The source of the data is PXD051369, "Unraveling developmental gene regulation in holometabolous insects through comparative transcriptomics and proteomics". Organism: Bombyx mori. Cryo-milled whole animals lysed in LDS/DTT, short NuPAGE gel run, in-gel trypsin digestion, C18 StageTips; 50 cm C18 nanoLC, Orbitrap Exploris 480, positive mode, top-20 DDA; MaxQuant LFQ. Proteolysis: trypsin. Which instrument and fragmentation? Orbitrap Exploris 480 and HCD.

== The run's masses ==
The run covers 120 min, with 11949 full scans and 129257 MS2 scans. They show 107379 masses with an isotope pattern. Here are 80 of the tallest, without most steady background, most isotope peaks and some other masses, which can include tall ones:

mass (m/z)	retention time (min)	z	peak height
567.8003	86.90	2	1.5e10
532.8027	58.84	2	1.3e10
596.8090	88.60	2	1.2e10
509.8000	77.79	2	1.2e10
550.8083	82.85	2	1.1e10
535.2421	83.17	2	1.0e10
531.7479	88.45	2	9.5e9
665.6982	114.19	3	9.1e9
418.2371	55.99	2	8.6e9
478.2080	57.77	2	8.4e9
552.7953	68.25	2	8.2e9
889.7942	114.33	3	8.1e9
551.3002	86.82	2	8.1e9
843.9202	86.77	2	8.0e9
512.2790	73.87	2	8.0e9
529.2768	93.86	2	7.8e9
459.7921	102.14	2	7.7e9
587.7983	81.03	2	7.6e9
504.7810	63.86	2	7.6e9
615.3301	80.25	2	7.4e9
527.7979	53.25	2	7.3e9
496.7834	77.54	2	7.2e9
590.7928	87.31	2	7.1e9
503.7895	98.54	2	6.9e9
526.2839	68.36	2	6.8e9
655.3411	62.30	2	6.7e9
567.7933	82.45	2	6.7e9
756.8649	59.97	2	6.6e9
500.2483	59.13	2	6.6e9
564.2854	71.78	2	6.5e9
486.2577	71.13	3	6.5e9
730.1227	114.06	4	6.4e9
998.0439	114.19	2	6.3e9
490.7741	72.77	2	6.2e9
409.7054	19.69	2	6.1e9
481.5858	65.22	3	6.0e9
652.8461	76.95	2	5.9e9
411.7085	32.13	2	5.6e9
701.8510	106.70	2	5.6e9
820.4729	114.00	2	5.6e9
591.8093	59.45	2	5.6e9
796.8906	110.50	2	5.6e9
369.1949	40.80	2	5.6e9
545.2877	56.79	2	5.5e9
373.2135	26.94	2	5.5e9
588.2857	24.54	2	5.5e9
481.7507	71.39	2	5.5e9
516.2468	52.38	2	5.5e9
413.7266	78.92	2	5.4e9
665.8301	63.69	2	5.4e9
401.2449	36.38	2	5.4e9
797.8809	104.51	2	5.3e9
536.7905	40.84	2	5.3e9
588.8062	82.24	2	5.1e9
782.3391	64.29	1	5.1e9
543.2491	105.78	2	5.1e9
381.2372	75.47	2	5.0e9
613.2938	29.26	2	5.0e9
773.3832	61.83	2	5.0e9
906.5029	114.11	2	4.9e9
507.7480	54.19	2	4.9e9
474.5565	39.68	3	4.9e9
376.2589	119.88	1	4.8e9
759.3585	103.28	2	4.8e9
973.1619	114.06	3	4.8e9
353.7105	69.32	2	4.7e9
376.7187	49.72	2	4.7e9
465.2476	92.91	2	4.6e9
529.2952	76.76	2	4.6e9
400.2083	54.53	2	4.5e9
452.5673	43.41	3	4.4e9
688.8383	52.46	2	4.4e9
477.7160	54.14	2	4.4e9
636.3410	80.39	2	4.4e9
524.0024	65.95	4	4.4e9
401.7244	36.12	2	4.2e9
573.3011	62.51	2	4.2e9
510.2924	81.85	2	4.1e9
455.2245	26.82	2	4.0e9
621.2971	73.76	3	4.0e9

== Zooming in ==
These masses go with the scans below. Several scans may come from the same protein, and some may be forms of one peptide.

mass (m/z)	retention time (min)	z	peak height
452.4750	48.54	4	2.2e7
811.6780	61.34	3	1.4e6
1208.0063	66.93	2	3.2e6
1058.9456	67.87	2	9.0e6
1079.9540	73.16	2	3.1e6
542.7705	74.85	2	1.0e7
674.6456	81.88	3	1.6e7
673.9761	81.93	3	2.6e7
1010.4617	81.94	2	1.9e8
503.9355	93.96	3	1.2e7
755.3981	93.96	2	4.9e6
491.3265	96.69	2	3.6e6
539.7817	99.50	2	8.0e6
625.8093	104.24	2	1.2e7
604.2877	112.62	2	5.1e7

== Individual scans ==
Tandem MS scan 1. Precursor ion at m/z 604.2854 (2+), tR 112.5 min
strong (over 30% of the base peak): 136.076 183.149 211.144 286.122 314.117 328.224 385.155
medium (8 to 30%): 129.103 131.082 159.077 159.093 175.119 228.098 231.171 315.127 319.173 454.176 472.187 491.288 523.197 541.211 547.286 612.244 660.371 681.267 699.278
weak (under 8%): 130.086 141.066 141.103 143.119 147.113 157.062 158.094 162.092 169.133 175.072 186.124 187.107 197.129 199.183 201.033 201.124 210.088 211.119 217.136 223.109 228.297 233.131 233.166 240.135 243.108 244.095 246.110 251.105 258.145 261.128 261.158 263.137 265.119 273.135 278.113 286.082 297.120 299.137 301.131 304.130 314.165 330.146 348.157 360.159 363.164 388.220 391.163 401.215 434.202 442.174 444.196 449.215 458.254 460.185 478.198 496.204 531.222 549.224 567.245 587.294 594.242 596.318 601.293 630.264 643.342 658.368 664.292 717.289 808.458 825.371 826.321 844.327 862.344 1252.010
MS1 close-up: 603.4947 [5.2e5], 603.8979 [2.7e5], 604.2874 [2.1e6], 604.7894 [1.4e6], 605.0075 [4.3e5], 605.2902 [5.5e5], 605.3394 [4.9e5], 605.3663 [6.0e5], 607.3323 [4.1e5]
Potential peptides:
#1 C(+39.99)GIASSASYPLV - 0.75
Source protein: Fibroinase (Q6T9Z7), if the peptide is right
Annotation: y(2) (231.171) | y(3) (328.224) | y(4) (491.288) | b(2) (201.033) | b(3) (314.117) | b(4) (385.155) | b(5) (472.187) | b(8) (717.289) | b(5)-H2O (454.176) | b(6)-H2O (541.211) | b(7)-H2O (612.244) | b(8)-H2O (699.278) | b(9)-H2O (862.344) | a(3) (286.122) | a(5) (444.196) | internal AS-CO (131.082) | internal AS-H2O (141.066) | internal SS-H2O (157.062) | internal AS (159.077) | internal SS (175.072) | internal PL-CO (183.149) | internal PL (211.144) | internal SY-CO (223.109) | internal ASS-H2O (228.098) | internal ASS (246.110) | internal SY (251.105) | internal SYP-H2O (330.146) | internal SYP (348.157) | imm Y (136.076)

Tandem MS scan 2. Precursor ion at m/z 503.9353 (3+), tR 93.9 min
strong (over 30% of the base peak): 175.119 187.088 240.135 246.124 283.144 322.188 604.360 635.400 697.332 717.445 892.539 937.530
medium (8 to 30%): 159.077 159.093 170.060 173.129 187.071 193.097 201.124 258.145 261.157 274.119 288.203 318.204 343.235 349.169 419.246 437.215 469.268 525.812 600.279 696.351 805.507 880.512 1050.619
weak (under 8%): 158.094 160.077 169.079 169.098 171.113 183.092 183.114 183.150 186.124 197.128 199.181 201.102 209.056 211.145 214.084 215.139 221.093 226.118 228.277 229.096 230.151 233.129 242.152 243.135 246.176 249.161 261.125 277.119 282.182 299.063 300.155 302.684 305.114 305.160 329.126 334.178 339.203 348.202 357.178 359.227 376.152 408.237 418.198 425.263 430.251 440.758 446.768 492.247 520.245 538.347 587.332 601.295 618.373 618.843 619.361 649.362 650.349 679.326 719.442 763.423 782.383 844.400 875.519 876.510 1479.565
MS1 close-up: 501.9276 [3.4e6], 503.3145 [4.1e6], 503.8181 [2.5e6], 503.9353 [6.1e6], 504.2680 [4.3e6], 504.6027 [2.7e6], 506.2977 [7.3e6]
Potential peptides:
#1 SWGELGYIK(+57.02)MIR - 0.90
Source protein: Fibroinase (Q6T9Z7)
Annotation: y(1) (175.119) | y(2) (288.203) | y(3) (419.246) | y(4) (604.360) | y(4)++ (302.684) | y(5) (717.445) | y(5)++ (359.227) | y(6) (880.512) | y(6)++ (440.758) | y(7) (937.530) | y(7)++ (469.268) | y(8) (1050.619) | y(8)++ (525.812) | y(10)++ (618.843) | b(2) (274.119) | y(1)-NH3 (158.094) | y(4)-NH3 (587.332) | a(2) (246.124) | internal GEL (300.155) | internal LGY (334.178) | internal GELG (357.178) | internal IK(+57.02)M (430.251) | imm W (159.093)

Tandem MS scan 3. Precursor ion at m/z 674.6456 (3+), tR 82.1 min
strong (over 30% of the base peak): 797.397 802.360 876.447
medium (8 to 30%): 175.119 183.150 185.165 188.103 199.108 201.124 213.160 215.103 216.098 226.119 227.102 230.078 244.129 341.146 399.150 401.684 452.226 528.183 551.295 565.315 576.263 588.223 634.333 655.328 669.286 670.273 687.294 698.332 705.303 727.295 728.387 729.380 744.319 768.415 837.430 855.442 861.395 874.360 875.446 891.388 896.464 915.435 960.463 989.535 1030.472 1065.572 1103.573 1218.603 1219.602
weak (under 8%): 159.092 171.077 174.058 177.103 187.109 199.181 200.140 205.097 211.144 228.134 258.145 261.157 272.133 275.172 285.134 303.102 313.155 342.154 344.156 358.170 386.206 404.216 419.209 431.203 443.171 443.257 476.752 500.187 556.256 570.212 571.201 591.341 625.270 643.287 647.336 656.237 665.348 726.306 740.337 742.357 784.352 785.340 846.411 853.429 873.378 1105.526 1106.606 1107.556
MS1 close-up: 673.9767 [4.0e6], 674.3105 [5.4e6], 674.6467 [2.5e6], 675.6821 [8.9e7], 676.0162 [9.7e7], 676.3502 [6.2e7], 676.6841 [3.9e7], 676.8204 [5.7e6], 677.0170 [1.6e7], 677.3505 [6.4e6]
Potential peptides:
#1 NTGAEDVGFVDIPEGDEQK via the M+2 peak - 0.99
Source protein: Fibroinase (Q6T9Z7)
Annotation: y(2) (275.172) | y(3) (404.216) | y(5) (576.263) | y(6) (705.303) | y(7) (802.360) | y(7)++ (401.684) | y(8) (915.435) | y(9) (1030.472) | b(2) (216.098) | b(4) (344.156) | b(6) (588.223) | b(7) (687.294) | b(8) (744.319) | b(9) (891.388) | y(2)-NH3 (258.145) | y(3)-H2O (386.206) | y(7)-H2O (784.352) | y(7)-NH3 (785.340) | b(6)-H2O (570.212) | b(6)-NH3 (571.201) | b(7)-H2O (669.286) | b(7)-NH3 (670.273) | b(8)-H2O (726.306) | b(8)-NH3 (727.295) | b(9)-H2O (873.378) | b(9)-NH3 (874.360) | a(2) (188.103) | internal PEGD (399.150)

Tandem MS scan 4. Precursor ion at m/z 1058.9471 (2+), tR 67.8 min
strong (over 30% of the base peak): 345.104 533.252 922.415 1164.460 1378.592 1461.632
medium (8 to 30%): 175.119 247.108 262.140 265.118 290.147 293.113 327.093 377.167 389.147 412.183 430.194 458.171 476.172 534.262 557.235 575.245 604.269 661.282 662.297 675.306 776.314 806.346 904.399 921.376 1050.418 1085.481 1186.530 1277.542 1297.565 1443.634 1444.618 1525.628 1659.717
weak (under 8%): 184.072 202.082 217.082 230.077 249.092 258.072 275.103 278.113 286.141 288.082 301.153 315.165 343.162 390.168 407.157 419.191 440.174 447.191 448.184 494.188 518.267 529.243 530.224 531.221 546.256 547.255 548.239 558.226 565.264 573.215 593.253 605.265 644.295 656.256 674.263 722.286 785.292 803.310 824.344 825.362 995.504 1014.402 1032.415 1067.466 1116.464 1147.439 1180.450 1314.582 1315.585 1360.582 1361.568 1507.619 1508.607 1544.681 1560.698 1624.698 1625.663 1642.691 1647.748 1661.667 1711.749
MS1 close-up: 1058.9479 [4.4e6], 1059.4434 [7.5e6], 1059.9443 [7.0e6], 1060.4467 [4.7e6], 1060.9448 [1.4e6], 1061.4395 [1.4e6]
Potential peptides:
#1 DN(+0.98)GGIDTEQTYPYEGVDDK - 0.85
Source protein: Fibroinase (Q6T9Z7)
Annotation: y(2) (262.140) | y(3) (377.167) | y(5) (533.252) | y(6) (662.297) | y(7) (825.362) | y(8) (922.415) | y(9) (1085.481) | y(10) (1186.530) | y(11) (1314.582) | y(12) (1443.634) | y(13) (1544.681) | y(14) (1659.717) | b(3) (288.082) | b(4) (345.104) | b(6) (573.215) | b(7) (674.263) | b(8) (803.310) | b(10) (1032.415) | y(6)-H2O (644.295) | y(8)-H2O (904.399) | y(9)-H2O (1067.466) | y(11)-NH3 (1297.565) | y(14)-NH3 (1642.691) | b(4)-H2O (327.093) | b(5)-H2O (440.174) | b(7)-H2O (656.256) | b(8)-H2O (785.292) | b(10)-H2O (1014.402) | precursor-NH3++ (1050.418) | internal N(+0.98)GG (230.077) | internal GID (286.141) | internal N(+0.98)GGI (343.162) | internal PYE (390.168) | internal PYEG (447.191) | internal PYEGV (546.256) | internal PYEGVD (661.282) | y(11) 13C (1315.585)

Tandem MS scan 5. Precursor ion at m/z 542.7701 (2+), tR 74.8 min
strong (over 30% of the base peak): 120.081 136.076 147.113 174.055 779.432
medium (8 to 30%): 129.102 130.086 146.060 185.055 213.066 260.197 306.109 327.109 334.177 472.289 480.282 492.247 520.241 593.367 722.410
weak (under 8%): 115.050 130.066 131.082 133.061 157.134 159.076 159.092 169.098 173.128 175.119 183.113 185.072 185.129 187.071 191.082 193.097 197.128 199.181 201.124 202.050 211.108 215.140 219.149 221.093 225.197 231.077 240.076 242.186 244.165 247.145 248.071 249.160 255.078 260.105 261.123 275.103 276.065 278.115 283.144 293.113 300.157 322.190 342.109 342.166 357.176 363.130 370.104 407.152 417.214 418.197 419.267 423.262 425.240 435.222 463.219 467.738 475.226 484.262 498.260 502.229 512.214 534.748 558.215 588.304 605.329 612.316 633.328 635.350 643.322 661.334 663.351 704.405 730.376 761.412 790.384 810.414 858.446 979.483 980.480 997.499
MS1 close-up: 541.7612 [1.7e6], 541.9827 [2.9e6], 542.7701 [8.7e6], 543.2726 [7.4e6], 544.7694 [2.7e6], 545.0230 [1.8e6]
Potential peptides:
#1 SW(+31.99)GELGYIK - 0.90
Source protein: Fibroinase (Q6T9Z7)
Annotation: y(1) (147.113) | y(2) (260.197) | y(3) (423.262) | y(4) (480.282) | y(5) (593.367) | y(6) (722.410) | y(7) (779.432) | y(8) (997.499) | b(2) (306.109) | b(3) (363.130) | y(1)-H2O (129.102) | y(1)-NH3 (130.086) | y(2)-H2O (242.186) | y(6)-H2O (704.405) | y(8)-H2O (979.483) | y(8)-NH3 (980.480) | a(2) (278.115) | internal GEL (300.157) | internal LGY (334.177) | internal GELG (357.176) | internal ELGY (463.219) | imm Y (136.076) | imm W (159.092)

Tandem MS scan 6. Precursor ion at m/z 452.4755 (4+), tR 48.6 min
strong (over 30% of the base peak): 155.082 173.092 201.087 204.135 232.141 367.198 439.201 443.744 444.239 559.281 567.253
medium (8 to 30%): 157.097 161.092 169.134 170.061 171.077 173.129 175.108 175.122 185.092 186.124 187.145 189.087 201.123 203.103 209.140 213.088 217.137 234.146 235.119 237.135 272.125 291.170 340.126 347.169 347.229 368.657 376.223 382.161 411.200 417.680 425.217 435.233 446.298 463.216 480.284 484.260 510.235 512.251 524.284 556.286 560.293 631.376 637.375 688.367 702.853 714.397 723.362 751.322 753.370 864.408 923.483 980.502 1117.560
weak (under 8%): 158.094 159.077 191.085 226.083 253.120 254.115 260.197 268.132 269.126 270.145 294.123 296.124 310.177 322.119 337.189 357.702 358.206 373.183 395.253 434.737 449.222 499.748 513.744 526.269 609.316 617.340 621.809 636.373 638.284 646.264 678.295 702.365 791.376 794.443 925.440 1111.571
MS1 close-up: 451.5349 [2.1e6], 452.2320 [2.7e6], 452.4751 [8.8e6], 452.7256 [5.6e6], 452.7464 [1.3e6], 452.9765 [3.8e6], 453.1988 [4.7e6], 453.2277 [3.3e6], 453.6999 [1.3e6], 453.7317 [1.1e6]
Potential peptides:
#1 AETTSTVHEHPHLYGK - 0.75
Annotation: y(2) (204.135) | y(3) (367.198) | y(4) (480.284) | y(5) (617.340) | y(6) (714.397) | y(6)++ (357.702) | y(8) (980.502) | y(9) (1117.560) | y(9)++ (559.281) | y(12)++ (702.853) | y(13)++ (753.370) | b(2) (201.087) | y(2)-H2O (186.124) | a(2) (173.092) | internal STVH (425.217)

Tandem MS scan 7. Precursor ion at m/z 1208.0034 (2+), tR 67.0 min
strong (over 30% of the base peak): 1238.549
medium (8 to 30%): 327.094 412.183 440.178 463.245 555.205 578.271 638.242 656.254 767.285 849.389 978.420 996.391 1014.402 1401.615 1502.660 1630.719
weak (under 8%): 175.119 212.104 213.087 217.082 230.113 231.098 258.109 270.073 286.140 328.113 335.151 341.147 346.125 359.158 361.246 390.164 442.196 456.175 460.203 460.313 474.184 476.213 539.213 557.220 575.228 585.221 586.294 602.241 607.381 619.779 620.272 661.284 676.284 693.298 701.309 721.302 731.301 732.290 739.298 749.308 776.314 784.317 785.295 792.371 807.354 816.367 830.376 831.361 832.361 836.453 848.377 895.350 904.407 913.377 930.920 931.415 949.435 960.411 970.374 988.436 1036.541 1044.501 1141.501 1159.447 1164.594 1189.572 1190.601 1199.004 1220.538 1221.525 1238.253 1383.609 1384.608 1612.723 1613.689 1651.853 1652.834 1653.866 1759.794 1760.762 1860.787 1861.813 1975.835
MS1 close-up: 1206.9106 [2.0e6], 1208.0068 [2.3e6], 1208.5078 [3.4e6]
Potential peptides:
#1 DN(-17.03)GGIDTEQTYPYEGVDDKC(+57.02)R - 0.70
Source protein: Fibroinase (Q6T9Z7), if the peptide is right
Annotation: y(1) (175.119) | y(2) (335.151) | y(3) (463.245) | y(4) (578.271) | y(5) (693.298) | y(6) (792.371) | y(7) (849.389) | y(9) (1141.501) | y(10) (1238.549) | y(10)++ (619.779) | y(11) (1401.615) | y(11)++ (701.309) | y(12) (1502.660) | y(13) (1630.719) | y(16) (1975.835) | b(3) (270.073) | b(4) (327.094) | b(5) (440.178) | b(6) (555.205) | b(7) (656.254) | b(8) (785.295) | b(10) (1014.402) | y(7)-NH3 (832.361) | y(10)-H2O (1220.538) | y(10)-NH3 (1221.525) | y(11)-H2O (1383.609) | y(13)-H2O (1612.723) | y(13)-NH3 (1613.689) | y(13)-NH3++ (807.354) | b(7)-H2O (638.242) | b(8)-H2O (767.285) | b(9)-H2O (895.350) | b(10)-H2O (996.391) | b(11)-H2O (1159.447) | a(5) (412.183) | precursor-H2O++ (1199.004) | internal QT-H2O (212.104) | internal TE-H2O (213.087) | internal DT (217.082) | internal QT (230.113) | internal TE (231.098) | internal EQ (258.109) | internal GID (286.140) | internal DTE-H2O (328.113) | internal TEQ-H2O (341.147) | internal DTE (346.125) | internal TEQ (359.158) | internal PYE (390.164) | internal TEQT (460.203) | internal DTEQ (474.184) | internal PYEGVD (661.284) | y(11)-H2O 13C (1384.608)

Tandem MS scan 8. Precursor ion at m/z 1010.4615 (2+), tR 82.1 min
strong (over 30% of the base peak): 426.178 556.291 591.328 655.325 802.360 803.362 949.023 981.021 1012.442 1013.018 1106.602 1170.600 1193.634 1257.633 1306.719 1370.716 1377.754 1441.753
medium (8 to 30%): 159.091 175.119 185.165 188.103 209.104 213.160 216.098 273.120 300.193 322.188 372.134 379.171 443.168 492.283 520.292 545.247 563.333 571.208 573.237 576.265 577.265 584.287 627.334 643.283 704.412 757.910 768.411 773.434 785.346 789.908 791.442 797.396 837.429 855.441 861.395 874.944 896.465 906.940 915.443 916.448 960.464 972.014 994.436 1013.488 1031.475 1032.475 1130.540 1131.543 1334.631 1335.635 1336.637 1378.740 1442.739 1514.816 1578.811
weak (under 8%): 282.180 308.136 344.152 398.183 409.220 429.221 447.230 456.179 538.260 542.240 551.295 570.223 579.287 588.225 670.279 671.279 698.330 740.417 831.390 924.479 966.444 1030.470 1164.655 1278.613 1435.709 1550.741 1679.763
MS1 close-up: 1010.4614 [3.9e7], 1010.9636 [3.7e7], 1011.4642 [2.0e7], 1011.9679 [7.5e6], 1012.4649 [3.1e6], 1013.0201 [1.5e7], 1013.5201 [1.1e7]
Potential peptides:
#1 NTGAEDVGFVDIPEGDEQK - 0.90
Source protein: Fibroinase (Q6T9Z7)
Annotation: y(5) (576.265) | y(7) (802.360) | y(8) (915.443) | y(9) (1030.470) | b(2) (216.098) | b(3) (273.120) | b(6) (588.225) | a(2) (188.103)

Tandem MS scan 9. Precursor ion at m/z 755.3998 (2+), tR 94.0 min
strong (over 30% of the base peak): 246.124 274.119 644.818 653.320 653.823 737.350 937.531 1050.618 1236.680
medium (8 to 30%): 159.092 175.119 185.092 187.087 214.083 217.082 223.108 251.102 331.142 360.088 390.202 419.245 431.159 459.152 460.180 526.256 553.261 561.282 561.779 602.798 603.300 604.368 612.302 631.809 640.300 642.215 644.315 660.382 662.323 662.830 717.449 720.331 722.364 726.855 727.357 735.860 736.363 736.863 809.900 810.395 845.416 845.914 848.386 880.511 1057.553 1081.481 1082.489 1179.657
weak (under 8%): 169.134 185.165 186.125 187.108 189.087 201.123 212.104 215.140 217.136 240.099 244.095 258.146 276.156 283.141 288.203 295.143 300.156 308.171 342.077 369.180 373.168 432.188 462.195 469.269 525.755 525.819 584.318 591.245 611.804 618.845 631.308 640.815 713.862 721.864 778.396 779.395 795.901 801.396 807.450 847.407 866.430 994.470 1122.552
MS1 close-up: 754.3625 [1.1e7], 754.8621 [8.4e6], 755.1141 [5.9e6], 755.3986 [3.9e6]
Same neutral mass as scan 2, at another charge and at about the same time. Recurring here: scan 2's y(3), y(4), y(5), y(6), y(7), y(7)++, y(8) and y(10)++.
Potential peptides:
#1 SWGELGYIK(+57.02)MIR - 0.75
Source protein: Fibroinase (Q6T9Z7), if the peptide is right
Annotation: y(1) (175.119) | y(2) (288.203) | y(3) (419.245) | y(4) (604.368) | y(5) (717.449) | y(6) (880.511) | y(7) (937.531) | y(7)++ (469.269) | y(8) (1050.618) | y(9) (1179.657) | y(10) (1236.680) | y(10)++ (618.845) | b(2) (274.119) | b(3) (331.142) | b(4) (460.180) | b(10)++ (611.804) | b(10)-H2O++ (602.798) | a(2) (246.124) | a(4) (432.188) | internal GEL (300.156) | imm W (159.092) | b(10)-H2O++ 13C (603.300)

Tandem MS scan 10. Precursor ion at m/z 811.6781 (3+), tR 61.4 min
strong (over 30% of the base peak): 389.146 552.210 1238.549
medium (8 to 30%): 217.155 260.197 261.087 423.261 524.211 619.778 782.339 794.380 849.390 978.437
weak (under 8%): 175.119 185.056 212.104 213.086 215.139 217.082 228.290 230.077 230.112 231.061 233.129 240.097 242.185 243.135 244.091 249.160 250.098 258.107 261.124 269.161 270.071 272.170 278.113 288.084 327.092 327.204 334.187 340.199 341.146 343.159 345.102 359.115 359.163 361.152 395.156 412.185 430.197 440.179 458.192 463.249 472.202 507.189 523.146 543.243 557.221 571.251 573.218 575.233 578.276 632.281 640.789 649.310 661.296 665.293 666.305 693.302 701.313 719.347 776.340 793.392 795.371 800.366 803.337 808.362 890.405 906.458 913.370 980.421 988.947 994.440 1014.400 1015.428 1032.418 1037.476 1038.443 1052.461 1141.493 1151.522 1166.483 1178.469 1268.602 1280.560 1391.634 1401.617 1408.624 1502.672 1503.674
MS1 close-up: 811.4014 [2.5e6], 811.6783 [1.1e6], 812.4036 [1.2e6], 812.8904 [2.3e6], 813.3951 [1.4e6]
Against scan 4, this peptide measures about 316.13 Da heavier. Shared peaks include that scan's b(3), b(4), b(6) and b(10). Shifted by that mass: that scan's y(2) to 578.276 (y(4) here), y(3) to 693.302 (y(5) here), y(5) to 849.390 (y(7) here), y(6) to 978.437 (y(8) here), y(7) to 1141.493 (y(9) here).
Potential peptides:
#1 DN(+0.98)GGIDTEQTYPYEGVDDKC(+57.02)R - 0.95
Source protein: Fibroinase (Q6T9Z7)
Annotation: y(1) (175.119) | y(3) (463.249) | y(4) (578.276) | y(5) (693.302) | y(7) (849.390) | y(8) (978.437) | y(9) (1141.493) | y(9)++ (571.251) | y(10) (1238.549) | y(10)++ (619.778) | y(11) (1401.617) | y(11)++ (701.313) | y(12) (1502.672) | b(2) (231.061) | b(3) (288.084) | b(4) (345.102) | b(5) (458.192) | b(6) (573.218) | b(10) (1032.418) | b(3)-H2O (270.071) | b(4)-H2O (327.092) | b(5)-H2O (440.179) | b(9)-H2O (913.370) | b(10)-H2O (1014.400) | b(11)-NH3 (1178.469) | a(5) (430.197) | internal N(+0.98)GG (230.077) | y(12) 13C (1503.674)

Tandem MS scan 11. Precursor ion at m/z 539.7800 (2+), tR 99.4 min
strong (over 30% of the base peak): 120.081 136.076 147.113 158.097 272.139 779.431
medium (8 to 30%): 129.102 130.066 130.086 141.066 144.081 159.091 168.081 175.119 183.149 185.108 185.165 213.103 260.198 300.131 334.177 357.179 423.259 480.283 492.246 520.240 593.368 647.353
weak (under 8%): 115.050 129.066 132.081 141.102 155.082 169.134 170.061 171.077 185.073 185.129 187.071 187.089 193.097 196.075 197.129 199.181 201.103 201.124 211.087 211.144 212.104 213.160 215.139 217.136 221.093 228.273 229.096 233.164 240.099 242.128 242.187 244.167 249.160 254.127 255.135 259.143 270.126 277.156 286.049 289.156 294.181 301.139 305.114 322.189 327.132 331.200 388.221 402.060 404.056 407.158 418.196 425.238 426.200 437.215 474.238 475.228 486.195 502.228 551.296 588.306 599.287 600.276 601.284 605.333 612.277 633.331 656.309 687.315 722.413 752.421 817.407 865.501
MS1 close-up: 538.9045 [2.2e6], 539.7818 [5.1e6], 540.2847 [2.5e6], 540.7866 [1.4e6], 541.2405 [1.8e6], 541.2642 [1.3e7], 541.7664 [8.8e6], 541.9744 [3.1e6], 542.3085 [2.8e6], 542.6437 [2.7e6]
Against scan 5, the neutral mass is about 5.98 Da lighter. The peaks in common include scan 5's y(1), y(2), y(3), y(4), y(5), y(6) and y(7). Shifted by that mass: that scan's b(2) to 300.131.
Potential peptides:
#1 (+26.02)-SWGELGYIK - 0.85
Source protein: Fibroinase (Q6T9Z7)
Annotation: y(1) (147.113) | y(2) (260.198) | y(3) (423.259) | y(4) (480.283) | y(5) (593.368) | y(6) (722.413) | y(7) (779.431) | b(2) (300.131) | b(4) (486.195) | b(5) (599.287) | b(6) (656.309) | y(1)-H2O (129.102) | y(1)-NH3 (130.086) | y(2)-H2O (242.187) | a(2) (272.139) | internal GE (187.071) | internal GY-CO (193.097) | internal GY (221.093) | internal YI-CO (249.160) | internal YI (277.156) | internal LGY (334.177) | internal GELG (357.179) | imm Y (136.076) | imm W (159.091)

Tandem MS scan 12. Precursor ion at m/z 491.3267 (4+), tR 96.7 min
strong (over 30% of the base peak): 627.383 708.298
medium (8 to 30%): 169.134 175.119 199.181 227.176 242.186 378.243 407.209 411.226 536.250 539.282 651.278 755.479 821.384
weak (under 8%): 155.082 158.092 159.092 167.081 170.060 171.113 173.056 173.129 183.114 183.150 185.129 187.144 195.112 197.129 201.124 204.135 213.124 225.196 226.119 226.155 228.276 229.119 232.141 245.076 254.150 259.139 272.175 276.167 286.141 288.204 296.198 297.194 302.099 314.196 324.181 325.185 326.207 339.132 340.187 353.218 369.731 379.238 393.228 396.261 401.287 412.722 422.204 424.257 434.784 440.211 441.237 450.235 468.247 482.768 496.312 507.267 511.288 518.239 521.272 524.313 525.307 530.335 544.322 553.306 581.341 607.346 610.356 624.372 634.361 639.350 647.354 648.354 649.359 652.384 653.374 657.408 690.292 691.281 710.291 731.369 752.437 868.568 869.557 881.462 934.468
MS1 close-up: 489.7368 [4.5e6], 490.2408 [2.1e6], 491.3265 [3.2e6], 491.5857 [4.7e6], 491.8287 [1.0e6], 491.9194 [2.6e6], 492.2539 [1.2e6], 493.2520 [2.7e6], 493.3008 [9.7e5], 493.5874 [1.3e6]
Potential peptides: unassigned

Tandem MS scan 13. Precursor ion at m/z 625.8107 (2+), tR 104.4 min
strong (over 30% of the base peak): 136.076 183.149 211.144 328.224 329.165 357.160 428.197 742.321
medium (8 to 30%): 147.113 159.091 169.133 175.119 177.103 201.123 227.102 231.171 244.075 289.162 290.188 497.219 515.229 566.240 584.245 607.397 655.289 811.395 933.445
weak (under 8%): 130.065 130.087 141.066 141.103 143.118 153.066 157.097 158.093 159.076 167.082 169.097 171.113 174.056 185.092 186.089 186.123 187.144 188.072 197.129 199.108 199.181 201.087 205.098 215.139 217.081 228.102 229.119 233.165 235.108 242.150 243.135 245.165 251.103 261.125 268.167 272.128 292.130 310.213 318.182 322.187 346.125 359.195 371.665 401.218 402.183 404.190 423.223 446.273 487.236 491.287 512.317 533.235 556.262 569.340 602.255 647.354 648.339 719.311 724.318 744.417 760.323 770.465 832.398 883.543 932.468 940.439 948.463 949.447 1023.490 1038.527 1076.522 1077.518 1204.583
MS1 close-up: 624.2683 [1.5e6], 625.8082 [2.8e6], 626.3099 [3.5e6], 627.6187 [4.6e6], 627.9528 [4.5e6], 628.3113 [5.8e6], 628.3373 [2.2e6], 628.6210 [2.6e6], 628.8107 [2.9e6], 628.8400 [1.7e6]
Potential peptides:
#1 (+26.02)-C(+57.02)GIASSASYPLV - 0.90
Source protein: Fibroinase (Q6T9Z7)
Annotation: y(2) (231.171) | y(3) (328.224) | y(4) (491.287) | b(2) (244.075) | b(3) (357.160) | b(4) (428.197) | b(5) (515.229) | b(6) (602.255) | b(8) (760.323) | y(3)-H2O (310.213) | b(5)-H2O (497.219) | b(6)-H2O (584.245) | b(7)-H2O (655.289) | b(8)-H2O (742.321) | a(3) (329.165) | a(5) (487.236) | internal AS-H2O (141.066) | internal GI-CO (143.118) | internal AS (159.076) | internal GI (171.113) | internal PL-CO (183.149) | internal PL (211.144) | internal GIA (242.150) | internal SY (251.103) | internal YP (261.125) | internal IASS (359.195) | imm Y (136.076)

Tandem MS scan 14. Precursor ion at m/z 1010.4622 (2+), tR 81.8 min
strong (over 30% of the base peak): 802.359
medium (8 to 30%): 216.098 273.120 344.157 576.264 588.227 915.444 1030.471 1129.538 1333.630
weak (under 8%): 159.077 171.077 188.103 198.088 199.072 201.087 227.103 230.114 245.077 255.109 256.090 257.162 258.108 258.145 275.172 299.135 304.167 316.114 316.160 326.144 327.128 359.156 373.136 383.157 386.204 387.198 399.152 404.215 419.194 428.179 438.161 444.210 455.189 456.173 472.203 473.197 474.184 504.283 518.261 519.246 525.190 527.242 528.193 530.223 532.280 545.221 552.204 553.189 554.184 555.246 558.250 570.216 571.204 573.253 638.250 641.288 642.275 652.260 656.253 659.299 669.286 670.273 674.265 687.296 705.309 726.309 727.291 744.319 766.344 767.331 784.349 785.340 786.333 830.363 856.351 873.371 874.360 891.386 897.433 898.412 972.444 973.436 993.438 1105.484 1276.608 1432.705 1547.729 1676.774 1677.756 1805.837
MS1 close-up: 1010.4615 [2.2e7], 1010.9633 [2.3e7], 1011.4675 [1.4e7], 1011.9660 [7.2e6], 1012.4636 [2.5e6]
Same precursor as scan 8 and at about the same time. Shared peaks include scan 8's b(2), b(3), b(6), y(5), y(7), y(8) and y(9).
Potential peptides:
#1 NTGAEDVGFVDIPEGDEQK - 0.99
Source protein: Fibroinase (Q6T9Z7)
Annotation: y(2) (275.172) | y(3) (404.215) | y(4) (519.246) | y(5) (576.264) | y(6) (705.309) | y(7) (802.359) | y(8) (915.444) | y(9) (1030.471) | y(10) (1129.538) | y(11) (1276.608) | y(12) (1333.630) | y(13) (1432.705) | y(14) (1547.729) | y(15) (1676.774) | b(2) (216.098) | b(3) (273.120) | b(4) (344.157) | b(5) (473.197) | b(6) (588.227) | b(7) (687.296) | b(8) (744.319) | b(9) (891.386) | b(11) (1105.484) | y(2)-H2O (257.162) | y(2)-NH3 (258.145) | y(3)-H2O (386.204) | y(5)-H2O (558.250) | y(7)-H2O (784.349) | y(7)-NH3 (785.340) | y(8)-H2O (897.433) | y(8)-NH3 (898.412) | b(2)-H2O (198.088) | b(2)-NH3 (199.072) | b(3)-H2O (255.109) | b(3)-NH3 (256.090) | b(4)-H2O (326.144) | b(4)-NH3 (327.128) | b(5)-H2O (455.189) | b(5)-NH3 (456.173) | b(6)-H2O (570.216) | b(6)-NH3 (571.204) | b(7)-H2O (669.286) | b(7)-NH3 (670.273) | b(8)-H2O (726.309) | b(8)-NH3 (727.291) | b(9)-H2O (873.371) | b(9)-NH3 (874.360) | b(10)-H2O (972.444) | b(10)-NH3 (973.436) | a(2) (188.103) | a(4) (316.160) | a(7) (659.299) | internal TG (159.077) | internal AE (201.087) | internal PE (227.103) | internal TGA (230.114) | internal ED (245.077) | internal EQ (258.108) | internal VGF (304.167) | internal AED (316.114) | internal TGAE (359.156) | internal DEQ (373.136) | internal PEGD (399.152) | internal DVGF (419.194) | internal PEGDE (528.193) | internal PEGDEQ (656.253)

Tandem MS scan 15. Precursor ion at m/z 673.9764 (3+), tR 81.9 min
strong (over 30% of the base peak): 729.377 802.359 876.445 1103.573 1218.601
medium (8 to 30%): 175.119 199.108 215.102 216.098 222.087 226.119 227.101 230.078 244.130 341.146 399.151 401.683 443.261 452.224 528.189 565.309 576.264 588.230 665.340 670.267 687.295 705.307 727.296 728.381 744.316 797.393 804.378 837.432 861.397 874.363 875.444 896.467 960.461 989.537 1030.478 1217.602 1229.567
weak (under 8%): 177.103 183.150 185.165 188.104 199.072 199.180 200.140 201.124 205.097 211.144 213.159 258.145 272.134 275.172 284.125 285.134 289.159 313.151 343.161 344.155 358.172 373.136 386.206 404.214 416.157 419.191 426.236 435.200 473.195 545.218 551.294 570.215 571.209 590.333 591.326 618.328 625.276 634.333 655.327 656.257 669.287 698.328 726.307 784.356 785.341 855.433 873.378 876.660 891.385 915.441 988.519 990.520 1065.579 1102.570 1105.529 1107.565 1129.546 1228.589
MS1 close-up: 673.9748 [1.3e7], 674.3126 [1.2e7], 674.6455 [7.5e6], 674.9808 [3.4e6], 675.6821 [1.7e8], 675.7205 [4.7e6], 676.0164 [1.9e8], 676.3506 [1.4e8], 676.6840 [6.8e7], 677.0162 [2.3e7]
The same neutral mass as scan 8, in a different charge state and at about the same time. The peaks in common include that scan's b(2), b(6), y(5), y(7), y(8) and y(9).
Potential peptides:
#1 NTGAEDVGFVDIPEGDEQK - 0.99
Source protein: Fibroinase (Q6T9Z7)
Annotation: y(2) (275.172) | y(3) (404.214) | y(5) (576.264) | y(6) (705.307) | y(7) (802.359) | y(7)++ (401.683) | y(8) (915.441) | y(9) (1030.478) | y(10) (1129.546) | b(2) (216.098) | b(4) (344.155) | b(5) (473.195) | b(6) (588.230) | b(7) (687.295) | b(8) (744.316) | b(9) (891.385) | y(2)-NH3 (258.145) | y(3)-H2O (386.206) | y(7)-H2O (784.356) | y(7)-NH3 (785.341) | b(2)-NH3 (199.072) | b(6)-H2O (570.215) | b(7)-H2O (669.287) | b(7)-NH3 (670.267) | b(8)-H2O (726.307) | b(8)-NH3 (727.296) | b(9)-H2O (873.378) | b(9)-NH3 (874.363) | a(2) (188.104) | internal PEG (284.125) | internal DEQ (373.136) | internal PEGD (399.151) | internal DVGF (419.191) | internal PEGDEQ (656.257)

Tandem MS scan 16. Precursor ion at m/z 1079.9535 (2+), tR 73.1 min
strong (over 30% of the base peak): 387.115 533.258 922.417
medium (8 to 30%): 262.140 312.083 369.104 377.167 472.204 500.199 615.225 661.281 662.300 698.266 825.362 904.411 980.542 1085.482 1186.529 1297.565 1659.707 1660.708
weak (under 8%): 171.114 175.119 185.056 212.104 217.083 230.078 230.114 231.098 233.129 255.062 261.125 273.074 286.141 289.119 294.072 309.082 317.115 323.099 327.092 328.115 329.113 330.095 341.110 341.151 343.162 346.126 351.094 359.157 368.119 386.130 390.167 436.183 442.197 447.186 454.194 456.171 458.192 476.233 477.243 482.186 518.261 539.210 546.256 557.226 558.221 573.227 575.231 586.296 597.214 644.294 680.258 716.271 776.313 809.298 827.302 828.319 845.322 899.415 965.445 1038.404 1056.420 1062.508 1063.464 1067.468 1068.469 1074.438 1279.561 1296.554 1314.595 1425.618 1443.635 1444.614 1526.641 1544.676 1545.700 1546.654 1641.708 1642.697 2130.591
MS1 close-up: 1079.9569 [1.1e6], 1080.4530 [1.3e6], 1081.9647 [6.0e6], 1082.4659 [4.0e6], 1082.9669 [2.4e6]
Potential peptides:
#1 (+43.01)-DNGGIDTEQTYPYEGVDDK - 0.30
Source protein: Fibroinase (Q6T9Z7), if the peptide is right
Annotation: y(2) (262.140) | y(3) (377.167) | y(4) (476.233) | y(5) (533.258) | y(6) (662.300) | y(7) (825.362) | y(8) (922.417) | y(9) (1085.482) | y(10) (1186.529) | y(11) (1314.595) | y(12) (1443.635) | y(13) (1544.676) | y(14) (1659.707) | b(8) (845.322) | b(10) (1074.438) | y(3)-H2O (359.157) | y(6)-H2O (644.294) | y(8)-H2O (904.411) | y(9)-H2O (1067.468) | y(11)-NH3 (1297.565) | y(12)-H2O (1425.618) | y(14)-H2O (1641.708) | b(10)-H2O (1056.420) | internal GI (171.114) | internal QT-H2O (212.104) | internal DT (217.083) | internal QT (230.114) | internal TE (231.098) | internal YP-CO (233.129) | internal YP (261.125) | internal GID (286.141) | internal DTE-H2O (328.115) | internal GGID (343.162) | internal DTE (346.126) | internal PYE (390.167) | internal PYEG (447.186) | internal PYEGV (546.256) | internal PYEGVD (661.281) | y(9)-H2O 13C (1068.469) | y(14) 13C (1660.708)

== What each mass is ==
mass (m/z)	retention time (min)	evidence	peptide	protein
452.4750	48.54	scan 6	AETTSTVHEHPHLYGK (uncertain)	-
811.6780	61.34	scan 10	DN(+0.98)GGIDTEQTYPYEGVDDKC(+57.02)R	Fibroinase (Q6T9Z7)
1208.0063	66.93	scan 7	DN(-17.03)GGIDTEQTYPYEGVDDKC(+57.02)R (uncertain)	Fibroinase (Q6T9Z7), if the peptide is right
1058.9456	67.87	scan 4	DN(+0.98)GGIDTEQTYPYEGVDDK	Fibroinase (Q6T9Z7)
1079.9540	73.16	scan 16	(+43.01)-DNGGIDTEQTYPYEGVDDK (only a guess)	Fibroinase (Q6T9Z7), if the peptide is right
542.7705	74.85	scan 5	SW(+31.99)GELGYIK	Fibroinase (Q6T9Z7)
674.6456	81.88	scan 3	NTGAEDVGFVDIPEGDEQK via the M+2 peak	Fibroinase (Q6T9Z7)
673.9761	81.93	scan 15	NTGAEDVGFVDIPEGDEQK	Fibroinase (Q6T9Z7)
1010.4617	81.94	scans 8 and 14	NTGAEDVGFVDIPEGDEQK	Fibroinase (Q6T9Z7)
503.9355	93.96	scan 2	SWGELGYIK(+57.02)MIR	Fibroinase (Q6T9Z7)
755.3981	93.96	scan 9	SWGELGYIK(+57.02)MIR (uncertain)	Fibroinase (Q6T9Z7), if the peptide is right
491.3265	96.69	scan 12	unlabelled	-
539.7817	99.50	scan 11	(+26.02)-SWGELGYIK	Fibroinase (Q6T9Z7)
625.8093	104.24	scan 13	(+26.02)-C(+57.02)GIASSASYPLV	Fibroinase (Q6T9Z7)
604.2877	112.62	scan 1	C(+39.99)GIASSASYPLV (uncertain)	Fibroinase (Q6T9Z7), if the peptide is right

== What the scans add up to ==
- Scans 2, 3, 4, 5, 8, 10, 11, 13, 14 and 15: 6 peptides of Fibroinase (Q6T9Z7). These scans cover residues 202-222, 227-245, 313-324 and 330-341 of its 341 residues. Scans 1, 7, 9 and 16 may belong here too.